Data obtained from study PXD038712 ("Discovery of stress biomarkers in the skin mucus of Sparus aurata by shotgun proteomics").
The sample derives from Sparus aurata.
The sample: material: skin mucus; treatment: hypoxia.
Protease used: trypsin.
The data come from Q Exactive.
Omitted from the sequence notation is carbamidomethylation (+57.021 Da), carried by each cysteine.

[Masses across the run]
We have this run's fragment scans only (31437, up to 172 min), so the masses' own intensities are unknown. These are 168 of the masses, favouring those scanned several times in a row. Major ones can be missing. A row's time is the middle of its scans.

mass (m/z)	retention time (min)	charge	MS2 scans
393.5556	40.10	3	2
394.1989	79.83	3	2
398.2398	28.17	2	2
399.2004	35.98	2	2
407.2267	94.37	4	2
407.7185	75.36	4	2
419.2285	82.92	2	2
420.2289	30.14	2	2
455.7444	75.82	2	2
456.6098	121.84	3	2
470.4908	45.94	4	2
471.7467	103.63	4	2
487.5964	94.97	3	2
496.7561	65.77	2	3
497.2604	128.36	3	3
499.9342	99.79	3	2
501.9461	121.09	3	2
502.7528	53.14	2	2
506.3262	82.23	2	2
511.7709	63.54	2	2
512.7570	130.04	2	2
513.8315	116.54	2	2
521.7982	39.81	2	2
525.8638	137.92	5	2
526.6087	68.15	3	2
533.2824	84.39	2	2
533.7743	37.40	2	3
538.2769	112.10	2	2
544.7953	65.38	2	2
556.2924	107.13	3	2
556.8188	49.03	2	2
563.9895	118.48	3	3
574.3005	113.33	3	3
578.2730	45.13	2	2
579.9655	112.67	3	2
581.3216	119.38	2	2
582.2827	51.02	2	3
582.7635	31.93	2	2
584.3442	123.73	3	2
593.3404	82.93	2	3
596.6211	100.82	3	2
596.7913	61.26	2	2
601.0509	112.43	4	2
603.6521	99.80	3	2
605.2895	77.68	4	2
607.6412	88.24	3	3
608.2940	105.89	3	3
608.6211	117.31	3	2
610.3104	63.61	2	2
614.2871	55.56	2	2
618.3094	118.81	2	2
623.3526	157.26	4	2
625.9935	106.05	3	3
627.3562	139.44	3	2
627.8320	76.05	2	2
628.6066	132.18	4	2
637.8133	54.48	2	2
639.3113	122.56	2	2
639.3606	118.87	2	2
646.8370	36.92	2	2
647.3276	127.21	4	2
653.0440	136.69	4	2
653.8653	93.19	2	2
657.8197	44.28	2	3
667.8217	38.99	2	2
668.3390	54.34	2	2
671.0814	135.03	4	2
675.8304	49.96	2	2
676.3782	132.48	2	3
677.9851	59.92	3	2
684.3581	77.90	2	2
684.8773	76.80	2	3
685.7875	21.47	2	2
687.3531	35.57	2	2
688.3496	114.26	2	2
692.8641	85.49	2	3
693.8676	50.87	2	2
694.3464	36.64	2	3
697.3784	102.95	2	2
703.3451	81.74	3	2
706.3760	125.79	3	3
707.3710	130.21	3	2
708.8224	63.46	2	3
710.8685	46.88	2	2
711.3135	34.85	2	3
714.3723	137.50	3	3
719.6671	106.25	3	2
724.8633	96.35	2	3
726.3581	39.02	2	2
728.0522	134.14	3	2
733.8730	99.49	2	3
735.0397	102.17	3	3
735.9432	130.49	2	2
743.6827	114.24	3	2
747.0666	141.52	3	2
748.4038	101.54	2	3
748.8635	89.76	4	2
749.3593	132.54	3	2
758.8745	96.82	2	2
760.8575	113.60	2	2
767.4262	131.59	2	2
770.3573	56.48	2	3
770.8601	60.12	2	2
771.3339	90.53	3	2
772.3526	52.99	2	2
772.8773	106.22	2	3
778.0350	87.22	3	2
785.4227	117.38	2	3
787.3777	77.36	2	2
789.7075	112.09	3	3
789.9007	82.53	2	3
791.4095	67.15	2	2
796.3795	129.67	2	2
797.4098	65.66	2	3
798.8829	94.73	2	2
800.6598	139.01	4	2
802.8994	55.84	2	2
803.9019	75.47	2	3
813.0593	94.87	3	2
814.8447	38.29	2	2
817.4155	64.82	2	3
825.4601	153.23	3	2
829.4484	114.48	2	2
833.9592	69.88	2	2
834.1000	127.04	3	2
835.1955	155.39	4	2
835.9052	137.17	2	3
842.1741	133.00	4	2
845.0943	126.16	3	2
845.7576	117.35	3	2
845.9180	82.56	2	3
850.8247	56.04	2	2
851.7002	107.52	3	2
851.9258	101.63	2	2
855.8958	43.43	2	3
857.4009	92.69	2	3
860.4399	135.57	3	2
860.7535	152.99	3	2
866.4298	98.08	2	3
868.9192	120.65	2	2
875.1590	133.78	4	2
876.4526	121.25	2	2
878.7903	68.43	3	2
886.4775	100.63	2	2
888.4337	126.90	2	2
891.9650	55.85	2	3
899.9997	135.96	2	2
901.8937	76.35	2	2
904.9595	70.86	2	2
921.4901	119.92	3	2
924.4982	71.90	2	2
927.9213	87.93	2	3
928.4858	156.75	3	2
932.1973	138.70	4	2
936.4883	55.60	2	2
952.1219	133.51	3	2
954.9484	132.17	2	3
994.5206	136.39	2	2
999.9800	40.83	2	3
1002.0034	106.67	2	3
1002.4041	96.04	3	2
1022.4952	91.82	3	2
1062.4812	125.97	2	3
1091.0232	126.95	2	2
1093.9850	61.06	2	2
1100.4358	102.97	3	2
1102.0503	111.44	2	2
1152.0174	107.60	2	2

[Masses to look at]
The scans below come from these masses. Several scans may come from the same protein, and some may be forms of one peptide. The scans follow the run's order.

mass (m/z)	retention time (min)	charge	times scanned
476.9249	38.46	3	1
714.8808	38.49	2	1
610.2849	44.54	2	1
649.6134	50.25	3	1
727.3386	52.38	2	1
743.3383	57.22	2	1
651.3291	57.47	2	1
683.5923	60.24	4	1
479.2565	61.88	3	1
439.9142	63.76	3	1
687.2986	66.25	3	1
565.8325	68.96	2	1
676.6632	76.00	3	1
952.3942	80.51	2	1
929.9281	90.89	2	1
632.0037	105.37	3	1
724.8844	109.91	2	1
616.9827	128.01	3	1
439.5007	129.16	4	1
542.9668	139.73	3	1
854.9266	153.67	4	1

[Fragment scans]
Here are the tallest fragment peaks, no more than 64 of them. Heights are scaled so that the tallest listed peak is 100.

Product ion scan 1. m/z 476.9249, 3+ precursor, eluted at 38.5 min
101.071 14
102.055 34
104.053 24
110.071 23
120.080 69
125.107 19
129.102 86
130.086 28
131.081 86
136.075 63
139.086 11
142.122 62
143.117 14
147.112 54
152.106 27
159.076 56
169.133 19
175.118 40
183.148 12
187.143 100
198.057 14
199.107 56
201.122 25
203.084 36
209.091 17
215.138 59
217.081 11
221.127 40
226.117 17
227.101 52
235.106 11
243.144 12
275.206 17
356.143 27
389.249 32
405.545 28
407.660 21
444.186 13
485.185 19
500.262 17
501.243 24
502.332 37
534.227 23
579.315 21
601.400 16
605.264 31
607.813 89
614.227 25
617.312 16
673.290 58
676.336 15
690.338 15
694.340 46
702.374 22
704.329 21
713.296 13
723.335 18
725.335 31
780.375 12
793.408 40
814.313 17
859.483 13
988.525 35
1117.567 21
Peak labels:
147.112 y1 +K
275.206 y2 +K
389.249 y3 +N
502.332 y4 +L
601.400 y5 +V
859.483 y7 +EE
988.525 y8 +E
1117.567 y9 +E
607.813 y10++ +P
405.545 y10+++
215.138 b2 +LT
129.102 y1-H2O
130.086 y1-NH3
187.143 a2
356.143 int(PEE)
485.185 int(PEEE)
614.227 int(PEEEE)
713.296 int(PEEEEV)
102.055 imm. E
Potential peptides:
- LTPEEEEVLNKK 0.99
Protein: 40S ribosomal protein S8 (RPS8, A0A671WHK1)

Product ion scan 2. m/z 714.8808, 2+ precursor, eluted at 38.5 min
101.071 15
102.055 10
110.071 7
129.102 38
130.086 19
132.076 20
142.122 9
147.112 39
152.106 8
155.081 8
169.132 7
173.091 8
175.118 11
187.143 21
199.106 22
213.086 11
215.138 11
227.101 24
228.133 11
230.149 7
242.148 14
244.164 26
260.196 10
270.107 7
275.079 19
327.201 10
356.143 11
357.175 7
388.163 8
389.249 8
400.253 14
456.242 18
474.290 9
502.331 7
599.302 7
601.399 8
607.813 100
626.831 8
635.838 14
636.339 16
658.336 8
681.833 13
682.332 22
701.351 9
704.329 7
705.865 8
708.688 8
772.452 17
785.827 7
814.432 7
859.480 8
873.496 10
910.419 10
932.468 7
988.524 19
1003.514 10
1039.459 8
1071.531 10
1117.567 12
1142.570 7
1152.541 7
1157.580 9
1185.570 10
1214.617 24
The same neutral mass as scan 1, in a different charge state and at about the same time. Shared peaks include scan 1's y1, y3, y4, y5, y7, y8, y9 and y10++.
Peak labels:
147.112 y1 +K
389.249 y3 +NK
502.331 y4 +L
601.399 y5 +V
859.480 y7 +EE
988.524 y8 +E
1117.567 y9 +E
1214.617 y10 +P
607.813 y10++
658.336 y11++ +T
215.138 b2 +LT
129.102 y1-H2O
130.086 y1-NH3
599.302 y10-NH3++
187.143 a2
327.201 int(VLN)
356.143 int(PEE)
456.242 int(EVLN)
102.055 imm. E
Potential peptides:
- LTPEEEEVLNKK 0.99
Protein: 40S ribosomal protein S8 (RPS8, A0A671WHK1)

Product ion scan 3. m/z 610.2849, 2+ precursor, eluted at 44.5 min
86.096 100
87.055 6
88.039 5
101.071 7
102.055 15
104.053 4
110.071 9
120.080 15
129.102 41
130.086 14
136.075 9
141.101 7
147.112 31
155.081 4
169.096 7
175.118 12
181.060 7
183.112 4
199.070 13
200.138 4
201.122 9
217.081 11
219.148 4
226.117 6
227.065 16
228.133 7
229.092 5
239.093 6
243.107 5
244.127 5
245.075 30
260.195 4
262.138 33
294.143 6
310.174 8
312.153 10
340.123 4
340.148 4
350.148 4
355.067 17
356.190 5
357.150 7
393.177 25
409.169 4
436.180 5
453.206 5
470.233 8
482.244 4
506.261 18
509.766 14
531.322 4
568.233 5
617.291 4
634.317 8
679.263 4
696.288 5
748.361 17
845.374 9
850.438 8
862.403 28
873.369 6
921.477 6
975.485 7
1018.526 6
Peak labels:
147.112 y1 +K
262.138 y2 +D
393.177 y3 +M
506.261 y4 +L
634.317 y5 +Q
748.361 y6 +N
862.403 y7 +N
975.485 y8 +I
245.075 b2 +ED
129.102 y1-H2O
130.086 y1-NH3
244.127 y2-H2O
617.291 y5-NH3
845.374 y7-NH3
227.065 b2-H2O
340.148 b3-H2O
568.233 b5-H2O
696.288 b6-H2O
102.055 a1
217.081 a2
200.138 int(IN-CO)
228.133 int(IN)
229.092 int(NN)
243.107 int(NQ)
356.190 int(NQL)
357.150 int(NNQ)
470.233 int(INNQ)
86.096 imm. L/I
87.055 imm. N
88.039 imm. D
101.071 imm. Q
104.053 imm. M
Potential peptides:
- EDINNQLMDK 0.99
Protein: Prefoldin subunit 1 (PFDN1, A0A671TU49)

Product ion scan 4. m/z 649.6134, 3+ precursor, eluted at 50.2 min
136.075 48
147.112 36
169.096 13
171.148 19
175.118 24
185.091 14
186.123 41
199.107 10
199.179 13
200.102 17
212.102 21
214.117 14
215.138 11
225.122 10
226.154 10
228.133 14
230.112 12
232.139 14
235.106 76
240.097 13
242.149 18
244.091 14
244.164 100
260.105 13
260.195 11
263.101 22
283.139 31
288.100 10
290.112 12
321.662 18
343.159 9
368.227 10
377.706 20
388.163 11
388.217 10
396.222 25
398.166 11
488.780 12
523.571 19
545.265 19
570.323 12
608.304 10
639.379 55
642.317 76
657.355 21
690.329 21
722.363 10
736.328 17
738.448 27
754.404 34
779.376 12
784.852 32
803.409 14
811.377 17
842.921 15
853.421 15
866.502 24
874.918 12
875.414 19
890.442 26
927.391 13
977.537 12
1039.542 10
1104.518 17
Peak labels:
175.118 y1 +R
232.139 y2 +G
545.265 y5 +PSE
642.317 y6 +P
321.662 y6++
779.376 y7 +H
736.328 y13++
784.852 y14++ +P
523.571 y14+++
263.101 b2 +DF
235.106 a2
283.139 int(PGQ)
398.166 int(DPGQ)
136.075 imm. Y
Potential peptides:
- DFDPGQDTYQHPPSEGR at M+1 0.99
Protein: Aconitate hydratase, mitochondrial (ACO2, A0A671VX76)

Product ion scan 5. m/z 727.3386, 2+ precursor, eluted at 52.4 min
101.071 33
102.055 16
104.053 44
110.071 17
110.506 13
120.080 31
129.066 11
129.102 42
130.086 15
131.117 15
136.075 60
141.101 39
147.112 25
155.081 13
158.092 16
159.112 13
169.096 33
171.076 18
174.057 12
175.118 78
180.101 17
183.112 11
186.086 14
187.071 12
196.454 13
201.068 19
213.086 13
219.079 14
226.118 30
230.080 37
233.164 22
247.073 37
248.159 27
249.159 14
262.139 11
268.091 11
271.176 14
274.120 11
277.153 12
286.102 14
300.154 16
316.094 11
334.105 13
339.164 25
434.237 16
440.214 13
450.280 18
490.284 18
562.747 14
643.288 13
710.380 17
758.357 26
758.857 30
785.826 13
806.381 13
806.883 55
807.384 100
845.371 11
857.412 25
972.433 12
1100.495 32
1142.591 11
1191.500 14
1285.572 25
Peak labels: nothing assigned
Potential peptides: unknown

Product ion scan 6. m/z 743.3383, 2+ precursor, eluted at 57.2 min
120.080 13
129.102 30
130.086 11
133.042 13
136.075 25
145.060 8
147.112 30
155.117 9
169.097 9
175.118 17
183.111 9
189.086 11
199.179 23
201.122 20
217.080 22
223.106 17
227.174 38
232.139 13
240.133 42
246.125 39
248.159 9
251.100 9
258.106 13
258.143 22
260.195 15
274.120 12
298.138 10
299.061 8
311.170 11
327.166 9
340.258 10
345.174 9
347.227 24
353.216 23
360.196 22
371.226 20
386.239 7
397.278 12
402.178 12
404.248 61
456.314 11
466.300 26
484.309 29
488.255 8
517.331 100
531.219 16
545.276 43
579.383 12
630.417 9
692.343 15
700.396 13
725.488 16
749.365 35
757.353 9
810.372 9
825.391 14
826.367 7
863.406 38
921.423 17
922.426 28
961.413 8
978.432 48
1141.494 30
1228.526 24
Peak labels:
175.118 y1 +R
232.139 y2 +G
360.196 y4 +GA
488.255 y5 +Q
545.276 y6 +G
692.343 y7 +F
749.365 y8 +G
863.406 y9 +N
978.432 y10 +D
1141.494 y11 +Y
1228.526 y12 +S
145.060 b2 +GS
258.143 b3 +L
345.174 b4 +S
961.413 y10-NH3
240.133 b3-H2O
327.166 b4-H2O
120.080 imm. F
136.075 imm. Y
Potential peptides:
- GSLSYDNGFGQGAGR 0.99
Protein: Geranylgeranyl transferase type-1 subunit beta (CCDC112, A0A671UL71)

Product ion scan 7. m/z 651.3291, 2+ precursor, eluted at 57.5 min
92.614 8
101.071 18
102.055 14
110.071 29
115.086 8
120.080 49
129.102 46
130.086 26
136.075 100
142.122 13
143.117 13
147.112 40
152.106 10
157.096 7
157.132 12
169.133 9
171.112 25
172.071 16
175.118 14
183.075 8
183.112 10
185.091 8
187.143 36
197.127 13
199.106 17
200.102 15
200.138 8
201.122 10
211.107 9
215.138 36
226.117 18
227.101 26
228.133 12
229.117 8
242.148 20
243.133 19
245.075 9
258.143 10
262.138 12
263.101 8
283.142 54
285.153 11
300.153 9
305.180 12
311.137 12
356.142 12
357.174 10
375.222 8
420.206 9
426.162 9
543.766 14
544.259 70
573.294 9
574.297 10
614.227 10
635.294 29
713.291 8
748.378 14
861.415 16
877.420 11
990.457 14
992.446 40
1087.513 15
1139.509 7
Against scan 2, this peptide measures about 127.10 Da lighter. The peaks in common include scan 2's b2 and y1. Shifted by that mass: that scan's y3 to 262.138 (y2 here), y4 to 375.222 (y3 here), y8 to 861.415 (y7 here), y9 to 990.457 (y8 here), y10 to 1087.513 (y9 here).
Peak labels:
147.112 y1 +K
262.138 y2 +N[Deamidated]
375.222 y3 +L
861.415 y7
990.457 y8 +E
1087.513 y9 +P
544.259 y9++
215.138 b2 +LT
129.102 y1-H2O
130.086 y1-NH3
197.127 b2-H2O
187.143 a2
356.142 int(PEE)
614.227 int(PEEEE)
713.291 int(PEEEEV)
102.055 imm. E
Potential peptides:
- LTPEEEEVLN[Deamidated]K 0.99
Protein: 40S ribosomal protein S8 (RPS8, A0A671WHK1)

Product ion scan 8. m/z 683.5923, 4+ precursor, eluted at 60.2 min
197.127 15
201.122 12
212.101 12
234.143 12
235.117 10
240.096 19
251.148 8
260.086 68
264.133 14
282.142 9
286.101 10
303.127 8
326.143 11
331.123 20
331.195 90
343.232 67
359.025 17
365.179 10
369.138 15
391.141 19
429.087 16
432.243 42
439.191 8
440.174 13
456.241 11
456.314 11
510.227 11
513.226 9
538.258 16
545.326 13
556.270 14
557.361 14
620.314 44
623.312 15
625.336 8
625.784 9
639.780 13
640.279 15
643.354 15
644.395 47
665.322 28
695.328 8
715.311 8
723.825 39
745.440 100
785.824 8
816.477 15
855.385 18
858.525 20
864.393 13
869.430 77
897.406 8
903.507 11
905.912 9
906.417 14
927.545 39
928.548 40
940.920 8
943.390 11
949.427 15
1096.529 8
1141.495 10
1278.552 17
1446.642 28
Peak labels:
343.232 y3 +PVK
456.314 y4 +L
557.361 y5 +T
644.395 y6 +S
745.440 y7 +T
816.477 y8 +A
903.507 y9 +S
643.354 y13++
715.311 b6
943.390 b8 +PM
1141.495 b10 +PT
1278.552 b11 +H
639.780 b11++
1446.642 b13 +PA
723.825 b13++
864.393 b16++ +PPS
855.385 b16-H2O++
905.912 b17-H2O++
949.427 b18-H2O++
264.133 int(PPS-H2O)
282.142 int(PPS)
640.279 b11++ 13C
906.417 b17-H2O++ 13C
Potential peptides:
- NSNQDRPMPTHPAPPSTSATSTLPVK 0.99
Protein: ASPSCR1 tether for SLC2A4, UBX domain containing (aspscr1, A0A671TLF3)

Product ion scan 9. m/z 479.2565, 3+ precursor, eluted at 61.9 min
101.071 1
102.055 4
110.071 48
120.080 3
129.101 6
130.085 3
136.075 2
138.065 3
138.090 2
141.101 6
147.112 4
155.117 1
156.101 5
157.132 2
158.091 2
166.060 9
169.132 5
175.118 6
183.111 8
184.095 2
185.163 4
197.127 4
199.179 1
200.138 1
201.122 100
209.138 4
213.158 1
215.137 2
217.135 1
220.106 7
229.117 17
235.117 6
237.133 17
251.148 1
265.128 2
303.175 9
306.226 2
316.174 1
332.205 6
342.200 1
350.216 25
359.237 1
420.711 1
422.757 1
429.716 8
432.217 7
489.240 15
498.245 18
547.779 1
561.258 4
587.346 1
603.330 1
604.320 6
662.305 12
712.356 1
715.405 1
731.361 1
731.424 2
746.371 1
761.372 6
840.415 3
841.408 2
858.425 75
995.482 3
Peak labels:
175.118 y1 +R
303.175 y3 +GA
432.217 y4 +E
561.258 y5 +E
662.305 y6 +T
761.372 y7 +V
858.425 y8 +P
429.716 y8++
995.482 y9 +H
498.245 y9++
547.779 y10++ +V
604.320 y11++ +L
229.117 b2 +DL
342.200 b3 +L
158.091 y1-NH3
840.415 y8-H2O
420.711 y8-H2O++
489.240 y9-H2O++
201.122 a2
169.132 int(PV-CO)
185.163 int(LV-CO)
197.127 int(PV)
209.138 int(VH-CO)
213.158 int(LV)
235.117 int(HP)
237.133 int(VH)
350.216 int(LVH)
102.055 imm. E
110.071 imm. H
Potential peptides:
- DLLVHPVTEEGAR 0.99
Protein: Neutral alpha-glucosidase AB (GANAB, A0A671WPC5)

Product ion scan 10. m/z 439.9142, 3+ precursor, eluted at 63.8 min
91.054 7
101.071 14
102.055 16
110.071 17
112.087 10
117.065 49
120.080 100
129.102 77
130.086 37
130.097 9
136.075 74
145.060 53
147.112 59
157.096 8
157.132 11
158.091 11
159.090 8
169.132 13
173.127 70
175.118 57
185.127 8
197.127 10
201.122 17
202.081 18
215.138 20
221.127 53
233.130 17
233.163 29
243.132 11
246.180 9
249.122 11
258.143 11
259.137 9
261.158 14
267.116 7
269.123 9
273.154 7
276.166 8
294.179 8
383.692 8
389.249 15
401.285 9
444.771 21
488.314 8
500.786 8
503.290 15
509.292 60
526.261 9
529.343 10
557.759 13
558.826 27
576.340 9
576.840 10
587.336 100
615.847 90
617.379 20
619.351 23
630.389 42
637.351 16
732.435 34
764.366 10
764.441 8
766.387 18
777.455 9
Peak labels:
175.118 y1 +R
276.166 y2 +T
389.249 y3 +L
488.314 y4 +V
732.435 y6 +PF
444.771 y7++ +R
509.292 y8++ +E
558.826 y9++ +V
587.336 y10++ +G
615.847 y11++ +G
145.060 b2 +SG
202.081 b3 +G
158.091 y1-NH3
259.137 y2-NH3
617.379 y5-H2O
117.065 a2
129.102 int(GV-CO)
157.096 int(GV)
197.127 int(LT-H2O)
215.138 int(LT)
102.055 imm. E
112.087 imm. R-NH3
120.080 imm. F
Potential peptides:
- SGGVERPFVLTR 0.99
Protein: Neutral alpha-glucosidase AB (GANAB, A0A671WPC5)

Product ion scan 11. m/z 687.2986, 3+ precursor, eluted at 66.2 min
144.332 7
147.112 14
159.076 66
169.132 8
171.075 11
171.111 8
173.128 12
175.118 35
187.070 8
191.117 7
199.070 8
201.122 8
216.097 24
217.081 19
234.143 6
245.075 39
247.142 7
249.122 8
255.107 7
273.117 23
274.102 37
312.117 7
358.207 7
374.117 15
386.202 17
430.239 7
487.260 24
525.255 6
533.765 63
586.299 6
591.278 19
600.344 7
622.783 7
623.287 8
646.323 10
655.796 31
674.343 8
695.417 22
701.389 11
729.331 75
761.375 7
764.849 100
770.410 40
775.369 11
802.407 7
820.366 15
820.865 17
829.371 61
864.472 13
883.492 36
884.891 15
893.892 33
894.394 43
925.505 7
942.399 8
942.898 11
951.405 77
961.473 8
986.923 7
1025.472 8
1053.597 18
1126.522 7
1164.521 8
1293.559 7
Peak labels:
175.118 y1 +R
533.765 y8++
591.278 y9++ +D
655.796 y10++ +E
729.331 y11++ +F
764.849 y12++ +A
829.371 y13++ +E
893.892 y14++ +E
951.405 y15++ +D
986.923 y16++ +A
159.076 b2 +SA
274.102 b3 +D
525.255 y8-NH3++
1164.521 y9-NH3
1293.559 y10-NH3
820.366 y13-H2O++
820.865 y13-NH3++
884.891 y14-H2O++
942.399 y15-H2O++
942.898 y15-NH3++
187.070 int(AD)
199.070 int(SE-H2O)
217.081 int(SE)
245.075 int(DE)
374.117 int(DEE)
894.394 y14++ 13C
Potential peptides:
- SADEEAFEDNSEEYIRR 0.99
Protein: Exportin-2 (CSE1L, A0A671U0K0)

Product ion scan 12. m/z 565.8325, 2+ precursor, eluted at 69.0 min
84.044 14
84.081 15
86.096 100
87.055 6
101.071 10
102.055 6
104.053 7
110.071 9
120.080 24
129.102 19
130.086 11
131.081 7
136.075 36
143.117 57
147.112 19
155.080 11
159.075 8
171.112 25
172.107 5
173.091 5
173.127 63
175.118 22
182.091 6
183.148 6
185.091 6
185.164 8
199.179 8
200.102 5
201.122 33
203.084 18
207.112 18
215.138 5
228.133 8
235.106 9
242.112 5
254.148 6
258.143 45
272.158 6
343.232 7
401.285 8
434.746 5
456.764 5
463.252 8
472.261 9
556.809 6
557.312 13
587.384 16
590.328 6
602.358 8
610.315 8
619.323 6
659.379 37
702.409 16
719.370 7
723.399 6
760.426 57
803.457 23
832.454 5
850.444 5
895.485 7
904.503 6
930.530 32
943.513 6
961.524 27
Peak labels:
175.118 y1 +R
602.358 y6
659.379 y7 +G
760.426 y8 +T
930.530 y10 +GL
201.122 b2 +SL
258.143 b3 +G
456.764 y10-H2O++
173.127 a2
557.312 precursor-NH3++
131.081 int(TG-CO)
143.117 int(LG-CO)
159.075 int(TG)
171.112 int(LG)
215.138 int(LT)
254.148 int(GLT-H2O)
272.158 int(GLT)
86.096 imm. L/I
Potential peptides:
- SLGLTGGSAIVR 0.99
Protein: ASPSCR1 tether for SLC2A4, UBX domain containing (aspscr1, A0A671TLF3)

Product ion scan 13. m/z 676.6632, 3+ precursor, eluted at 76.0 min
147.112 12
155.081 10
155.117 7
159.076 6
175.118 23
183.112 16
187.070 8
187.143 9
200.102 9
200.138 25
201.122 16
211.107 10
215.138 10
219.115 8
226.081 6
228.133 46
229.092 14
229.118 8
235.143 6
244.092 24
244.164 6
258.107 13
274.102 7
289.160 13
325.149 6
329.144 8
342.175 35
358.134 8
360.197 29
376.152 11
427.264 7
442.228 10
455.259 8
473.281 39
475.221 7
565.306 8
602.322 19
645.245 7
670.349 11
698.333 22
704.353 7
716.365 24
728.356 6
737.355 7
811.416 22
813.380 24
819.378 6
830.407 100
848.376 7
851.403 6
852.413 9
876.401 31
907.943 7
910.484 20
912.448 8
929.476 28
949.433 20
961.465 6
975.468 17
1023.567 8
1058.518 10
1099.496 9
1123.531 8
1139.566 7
Peak labels:
175.118 y1 +R
289.160 y2 +N
360.197 y3 +A
473.281 y4 +L
602.322 y5 +E
716.365 y6 +N
830.407 y7 +N
929.476 y8 +V
1058.518 y9 +E
228.133 b2 +IN
342.175 b3 +N
455.259 b4 +L
728.356 b7 +SAD
1099.496 b11
813.380 y7-NH3
912.448 y8-NH3
949.433 y18-NH3++
211.107 b2-NH3
325.149 b3-NH3
200.138 a2
427.264 a4
159.076 int(SA)
183.112 int(LS-H2O)
187.070 int(AD)
201.122 int(LS)
226.081 int(NE-H2O)
229.092 int(NN)
229.118 int(EV)
244.092 int(NE)
258.107 int(ADA)
274.102 int(SAD)
358.134 int(NNE)
Potential peptides:
- INNLSADAGNEVNNELANR 0.99
Protein: Family with sequence similarity 49 member Ba (LOC115572486, A0A671USI8)

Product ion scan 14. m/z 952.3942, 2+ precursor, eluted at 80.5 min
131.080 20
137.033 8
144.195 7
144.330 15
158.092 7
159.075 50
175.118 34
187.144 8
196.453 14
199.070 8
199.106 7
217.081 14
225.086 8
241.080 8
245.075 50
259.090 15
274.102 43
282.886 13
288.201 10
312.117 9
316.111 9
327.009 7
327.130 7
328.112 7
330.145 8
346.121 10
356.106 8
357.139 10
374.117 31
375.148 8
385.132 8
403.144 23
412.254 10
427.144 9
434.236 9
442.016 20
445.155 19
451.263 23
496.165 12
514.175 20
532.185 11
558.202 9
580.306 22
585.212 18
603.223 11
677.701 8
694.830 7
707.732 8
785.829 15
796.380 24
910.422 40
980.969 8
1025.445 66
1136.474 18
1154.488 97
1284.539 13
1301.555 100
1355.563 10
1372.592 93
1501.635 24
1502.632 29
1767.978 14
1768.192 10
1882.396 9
Compared with scan 11, the neutral mass is about 156.10 Da lighter. Shared peaks include scan 11's b2, b3 and y1.
Peak labels:
175.118 y1 +R
288.201 y2 +I
451.263 y3 +Y
580.306 y4 +E
796.380 y6 +SE
910.422 y7 +N
1025.445 y8 +D
1154.488 y9 +E
1301.555 y10 +F
1372.592 y11 +A
1501.635 y12 +E
159.075 b2 +SA
274.102 b3 +D
403.144 b4 +E
532.185 b5 +E
603.223 b6 +A
158.092 y1-NH3
434.236 y3-NH3
1136.474 y9-H2O
1284.539 y10-NH3
1355.563 y11-NH3
385.132 b4-H2O
514.175 b5-H2O
585.212 b6-H2O
131.080 a2
375.148 a4
199.070 int(SE-H2O)
217.081 int(SE)
241.080 int(EE-H2O)
245.075 int(DE)
259.090 int(EE)
316.111 int(ADE)
328.112 int(SEE-H2O)
346.121 int(SEE)
356.106 int(DEE-H2O)
374.117 int(DEE)
445.155 int(ADEE)
1502.632 y12 13C
Potential peptides:
- SADEEAFEDNSEEYIR 0.99
Protein: Exportin-2 (CSE1L, A0A671U0K0)

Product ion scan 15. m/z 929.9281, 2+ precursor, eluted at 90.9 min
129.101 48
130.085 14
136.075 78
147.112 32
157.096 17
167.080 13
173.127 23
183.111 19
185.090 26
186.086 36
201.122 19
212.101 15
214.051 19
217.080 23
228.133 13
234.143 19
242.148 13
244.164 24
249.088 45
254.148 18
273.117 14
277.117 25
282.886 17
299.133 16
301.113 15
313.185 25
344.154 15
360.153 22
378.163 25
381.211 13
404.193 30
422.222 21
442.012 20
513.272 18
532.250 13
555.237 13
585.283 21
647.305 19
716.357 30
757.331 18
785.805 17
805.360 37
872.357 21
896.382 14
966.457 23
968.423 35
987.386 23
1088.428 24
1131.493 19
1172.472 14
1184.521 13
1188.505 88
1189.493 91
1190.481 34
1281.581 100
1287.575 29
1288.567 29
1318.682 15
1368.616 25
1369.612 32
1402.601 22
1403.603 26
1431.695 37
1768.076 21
Peak labels:
647.305 y6
966.457 y9 +GYV
1184.521 y11 +SM
1281.581 y12 +P
1368.616 y13 +S
277.117 b2 +FE
378.163 b3 +T
360.153 b3-H2O
136.075 imm. Y
1369.612 y13 13C
Potential peptides:
- FETLSPSMGYVSGEQAR 0.90
Protein: Intersectin 2b (ITSN2, A0A671UZU7)
Likely also present: LSANADVGYYSWQCPK [z=2] - y1 147.112, b2 201.122, y2 244.164, y3 404.193, y4 532.250, y6 805.360, y7 968.423, y9 1188.505, y10 1287.575, y11 1402.601

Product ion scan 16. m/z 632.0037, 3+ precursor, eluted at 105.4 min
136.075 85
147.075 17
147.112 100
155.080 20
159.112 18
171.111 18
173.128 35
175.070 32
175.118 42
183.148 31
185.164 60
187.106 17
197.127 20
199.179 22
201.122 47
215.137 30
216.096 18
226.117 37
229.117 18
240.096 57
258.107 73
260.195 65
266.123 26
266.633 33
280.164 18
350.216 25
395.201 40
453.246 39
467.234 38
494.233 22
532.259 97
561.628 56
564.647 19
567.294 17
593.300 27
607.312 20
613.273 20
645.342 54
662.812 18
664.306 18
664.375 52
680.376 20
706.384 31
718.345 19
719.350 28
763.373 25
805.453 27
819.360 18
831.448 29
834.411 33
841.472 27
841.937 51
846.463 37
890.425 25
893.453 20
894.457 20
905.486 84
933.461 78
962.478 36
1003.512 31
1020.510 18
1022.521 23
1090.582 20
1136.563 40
Peak labels:
175.118 y1 +R
395.201 y3 +YG
532.259 y4 +H
266.633 y4++
645.342 y5 +L
846.463 y15++
564.647 y15+++
894.457 b8
1022.521 b10 +AG
1136.563 b11 +N
175.070 a2
136.075 imm. Y
Potential peptides:
- DSPLRPEVAGNLLHYGR 0.99
Protein: CCZ1 homolog, vacuolar protein trafficking and biogenesis associated (CCZ1B, A0A671W4H1)
Likely also present: IVHQEVVKMEEDVVLK [z=3] - y1 147.112, y2 260.195, b3 350.216, b5 607.312, b6 706.384, b7 805.453, y8 962.478, y9 1090.582

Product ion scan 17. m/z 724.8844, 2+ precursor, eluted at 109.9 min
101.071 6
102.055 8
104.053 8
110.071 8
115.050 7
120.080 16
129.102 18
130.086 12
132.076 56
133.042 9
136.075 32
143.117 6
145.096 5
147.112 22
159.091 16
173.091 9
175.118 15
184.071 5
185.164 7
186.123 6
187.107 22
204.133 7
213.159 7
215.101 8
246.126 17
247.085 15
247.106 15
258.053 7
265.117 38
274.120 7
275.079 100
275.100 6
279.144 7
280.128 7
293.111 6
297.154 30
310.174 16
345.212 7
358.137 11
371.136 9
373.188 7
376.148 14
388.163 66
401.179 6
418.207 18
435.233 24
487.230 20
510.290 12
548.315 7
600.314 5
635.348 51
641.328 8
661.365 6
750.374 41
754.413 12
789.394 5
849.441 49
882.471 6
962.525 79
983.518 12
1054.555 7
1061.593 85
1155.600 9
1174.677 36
Peak labels:
175.118 y1 +R
435.233 y3 +PY
548.315 y4 +L
635.348 y5 +S
750.374 y6 +D
849.441 y7 +V
962.525 y8 +L
1061.593 y9 +V
1174.677 y10 +I
275.079 b2 +NC
388.163 b3 +I
487.230 b4 +V
600.314 b5 +L
418.207 y3-NH3
258.053 b2-NH3
371.136 b3-NH3
247.085 a2
185.164 int(IV-CO)
187.107 int(VD-CO)
213.159 int(IV)
215.101 int(VD)
246.126 int(CI-CO)
274.120 int(CI)
373.188 int(CIV)
133.042 imm. C(cam)
136.075 imm. Y
Potential peptides:
- NCIVLVDSLPYR 0.99
Protein: 40S ribosomal protein S8 (RPS8, A0A671WHK1)

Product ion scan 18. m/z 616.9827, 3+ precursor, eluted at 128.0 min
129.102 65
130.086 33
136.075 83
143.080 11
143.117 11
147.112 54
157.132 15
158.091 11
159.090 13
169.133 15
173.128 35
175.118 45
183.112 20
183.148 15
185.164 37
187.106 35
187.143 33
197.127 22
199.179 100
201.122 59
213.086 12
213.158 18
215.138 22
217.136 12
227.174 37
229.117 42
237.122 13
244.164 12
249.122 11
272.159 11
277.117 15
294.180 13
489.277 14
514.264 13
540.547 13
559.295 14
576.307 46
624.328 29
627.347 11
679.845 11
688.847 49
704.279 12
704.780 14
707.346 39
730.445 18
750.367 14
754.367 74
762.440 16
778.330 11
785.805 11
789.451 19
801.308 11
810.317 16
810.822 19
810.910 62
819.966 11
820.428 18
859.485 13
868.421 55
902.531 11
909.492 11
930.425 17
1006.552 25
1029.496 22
Peak labels:
175.118 y1 +R
489.277 y4 +LNS
576.307 y5 +S
707.346 y6 +M
820.428 y7 +L
624.328 y11++
688.847 y12++ +E
754.367 y13++ +M
810.910 y14++ +I
868.421 y15++ +D
229.117 b2 +LD
930.425 b8
1029.496 b9 +V
158.091 y1-NH3
679.845 y12-H2O++
201.122 a2
Potential peptides:
- LDIMEGRDVLMSLNSR 0.99
Protein: Neutral alpha-glucosidase AB (GANAB, A0A671WPC5)

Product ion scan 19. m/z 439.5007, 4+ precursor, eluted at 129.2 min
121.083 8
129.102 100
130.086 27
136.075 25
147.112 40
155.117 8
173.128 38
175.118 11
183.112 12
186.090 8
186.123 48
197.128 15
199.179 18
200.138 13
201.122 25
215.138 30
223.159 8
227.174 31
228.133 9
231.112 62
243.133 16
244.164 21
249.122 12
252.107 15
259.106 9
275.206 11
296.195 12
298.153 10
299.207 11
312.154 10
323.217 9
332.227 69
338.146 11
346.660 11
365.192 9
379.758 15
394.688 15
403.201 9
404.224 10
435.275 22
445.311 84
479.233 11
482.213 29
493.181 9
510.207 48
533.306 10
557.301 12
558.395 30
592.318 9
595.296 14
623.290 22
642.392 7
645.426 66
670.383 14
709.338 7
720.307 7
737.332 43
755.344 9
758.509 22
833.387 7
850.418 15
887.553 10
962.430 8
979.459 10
Peak labels:
147.112 y1 +K
275.206 y2 +K
332.227 y3 +G
445.311 y4 +L
223.159 y4++
558.395 y5 +L
645.426 y6 +S
323.217 y6++
758.509 y7 +L
379.758 y7++
887.553 y8 +E
755.344 b6
129.102 y1-H2O
130.086 y1-NH3
435.275 y8-H2O++
259.106 b2-H2O
510.207 b4-H2O
623.290 b5-H2O
737.332 b6-H2O
850.418 b7-H2O
979.459 b8-H2O
249.122 a2
173.128 int(LS-CO)
183.112 int(LS-H2O)
186.123 int(GK)
199.179 int(LL-CO)
200.138 int(IN-CO)
201.122 int(LS)
215.138 int(LE-CO)
227.174 int(LL)
228.133 int(IN)
243.133 int(LE)
252.107 int(NH)
299.207 int(LGK)
365.192 int(NHI)
479.233 int(NHIN)
Potential peptides:
- EFNHINLELSLLGKK 0.99
Protein: Large ribosomal subunit protein uL6 (RPL9, A0A671TGX5)

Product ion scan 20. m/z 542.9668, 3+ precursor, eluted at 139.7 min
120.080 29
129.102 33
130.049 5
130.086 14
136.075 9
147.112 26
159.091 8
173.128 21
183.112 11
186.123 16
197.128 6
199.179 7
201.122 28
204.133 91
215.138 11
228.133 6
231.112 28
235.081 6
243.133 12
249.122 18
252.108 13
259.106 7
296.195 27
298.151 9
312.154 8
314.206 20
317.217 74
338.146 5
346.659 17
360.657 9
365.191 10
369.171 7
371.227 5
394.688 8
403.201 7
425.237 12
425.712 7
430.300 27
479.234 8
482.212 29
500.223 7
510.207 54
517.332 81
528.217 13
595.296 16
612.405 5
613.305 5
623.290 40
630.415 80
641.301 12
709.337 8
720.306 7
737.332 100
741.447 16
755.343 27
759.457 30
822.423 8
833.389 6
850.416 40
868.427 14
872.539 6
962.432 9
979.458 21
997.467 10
Against scan 19, this peptide measures about 128.10 Da lighter. Recurring here: that scan's b6 and y1. Moved by the same mass: that scan's y3 to 204.133 (y2 here), y4 to 317.217 (y3 here), y5 to 430.300 (y4 here), y6 to 517.332 (y5 here), y7 to 630.415 (y6 here).
Peak labels:
147.112 y1 +K
204.133 y2 +G
317.217 y3 +L
430.300 y4 +L
517.332 y5 +S
630.415 y6 +L
759.457 y7 +E
872.539 y8 +L
528.217 b4
641.301 b5 +I
755.343 b6 +N
868.427 b7 +L
997.467 b8 +E
129.102 y1-H2O
130.086 y1-NH3
186.123 y2-H2O
612.405 y6-H2O
741.447 y7-H2O
371.227 y7-H2O++
259.106 b2-H2O
510.207 b4-H2O
623.290 b5-H2O
737.332 b6-H2O
369.171 b6-H2O++
850.416 b7-H2O
425.712 b7-H2O++
979.458 b8-H2O
249.122 a2
500.223 a4
613.305 a5
173.128 int(LS-CO)
183.112 int(LS-H2O)
201.122 int(LS)
215.138 int(LE-CO)
228.133 int(IN)
243.133 int(LE)
252.108 int(NH)
296.195 int(LSL-H2O)
314.206 int(LSL)
365.191 int(NHI)
479.234 int(NHIN)
120.080 imm. F
Potential peptides:
- EFNHINLELSLLGK 0.99
Protein: Large ribosomal subunit protein uL6 (RPL9, A0A671TGX5)

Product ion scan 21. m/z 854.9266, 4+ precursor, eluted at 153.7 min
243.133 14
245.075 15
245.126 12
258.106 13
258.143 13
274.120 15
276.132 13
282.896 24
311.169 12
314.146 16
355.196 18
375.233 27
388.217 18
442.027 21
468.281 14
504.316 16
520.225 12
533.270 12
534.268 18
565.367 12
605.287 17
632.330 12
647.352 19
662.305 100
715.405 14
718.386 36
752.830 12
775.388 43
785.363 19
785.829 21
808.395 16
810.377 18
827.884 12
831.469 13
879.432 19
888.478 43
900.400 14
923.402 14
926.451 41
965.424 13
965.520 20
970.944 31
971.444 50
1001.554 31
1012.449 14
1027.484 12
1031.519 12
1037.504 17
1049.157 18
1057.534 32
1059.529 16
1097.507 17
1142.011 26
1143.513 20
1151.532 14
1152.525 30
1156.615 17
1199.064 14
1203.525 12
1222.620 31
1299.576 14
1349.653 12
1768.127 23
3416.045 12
Peak labels:
375.233 y3 +LSR
605.287 y5 +DD
662.305 y6 +G
775.388 y7 +L
888.478 y8 +I
1001.554 y9 +L
311.169 b4
810.377 b16++
970.944 b19++ +YTG
1027.484 b20++ +L
1142.011 b22-H2O++
971.444 b19++ 13C
Potential peptides:
- GPGVLHPYDSGHVAMTYTGLCSLLILGDDLSR at M+2 0.90
Protein: Geranylgeranyl transferase type-1 subunit beta (CCDC112, A0A671UL71)

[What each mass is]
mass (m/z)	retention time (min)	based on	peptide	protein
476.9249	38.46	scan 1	LTPEEEEVLNKK	RPS8
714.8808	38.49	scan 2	LTPEEEEVLNKK	RPS8
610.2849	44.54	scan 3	EDINNQLMDK	PFDN1
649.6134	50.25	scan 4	DFDPGQDTYQHPPSEGR at M+1	ACO2
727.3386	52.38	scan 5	no label	-
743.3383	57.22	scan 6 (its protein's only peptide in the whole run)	GSLSYDNGFGQGAGR	CCDC112 (rests on one peptide)
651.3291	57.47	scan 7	LTPEEEEVLN[Deamidated]K	RPS8
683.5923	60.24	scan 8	NSNQDRPMPTHPAPPSTSATSTLPVK	aspscr1
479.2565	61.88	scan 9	DLLVHPVTEEGAR	GANAB
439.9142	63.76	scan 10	SGGVERPFVLTR	GANAB
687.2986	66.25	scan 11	SADEEAFEDNSEEYIRR	CSE1L
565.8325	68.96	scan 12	SLGLTGGSAIVR	aspscr1
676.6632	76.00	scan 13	INNLSADAGNEVNNELANR	Family with sequence similarity 49 member Ba (A0A671USI8)
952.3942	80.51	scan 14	SADEEAFEDNSEEYIR	CSE1L
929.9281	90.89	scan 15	FETLSPSMGYVSGEQAR	ITSN2
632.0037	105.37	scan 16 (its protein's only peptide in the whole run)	DSPLRPEVAGNLLHYGR	CCZ1B (rests on one peptide)
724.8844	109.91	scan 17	NCIVLVDSLPYR	RPS8
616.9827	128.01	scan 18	LDIMEGRDVLMSLNSR	GANAB
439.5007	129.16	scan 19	EFNHINLELSLLGKK	RPL9
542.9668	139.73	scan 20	EFNHINLELSLLGK	RPL9
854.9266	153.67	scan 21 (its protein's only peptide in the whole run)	GPGVLHPYDSGHVAMTYTGLCSLLILGDDLSR at M+2	CCDC112 (rests on one peptide)

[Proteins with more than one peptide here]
- Scans 1, 2, 7 and 17: 3 peptides of 40S ribosomal protein S8 (RPS8, A0A671WHK1). These scans cover residues 129-140 and 159-170 of its 238 residues.
- Scans 6 and 21: 2 peptides of Geranylgeranyl transferase type-1 subunit beta (CCDC112, A0A671UL71). These scans cover residues 105-136 and 197-211 of its 369 residues.
- Scans 8 and 12: 2 peptides of ASPSCR1 tether for SLC2A4, UBX domain containing (aspscr1, A0A671TLF3). These scans cover residues 154-165 and 223-248 of its 613 residues.
- Scans 9, 10 and 18: 3 peptides of Neutral alpha-glucosidase AB (GANAB, A0A671WPC5). These scans cover residues 151-166, 599-610 and 759-771 of its 951 residues.
- Scans 11 and 14: 2 peptides of Exportin-2 (CSE1L, A0A671U0K0). These scans cover residues 374-390 of its 989 residues.
- Scans 19 and 20: 2 peptides of Large ribosomal subunit protein uL6 (RPL9, A0A671TGX5). These scans cover residues 52-66 of its 207 residues.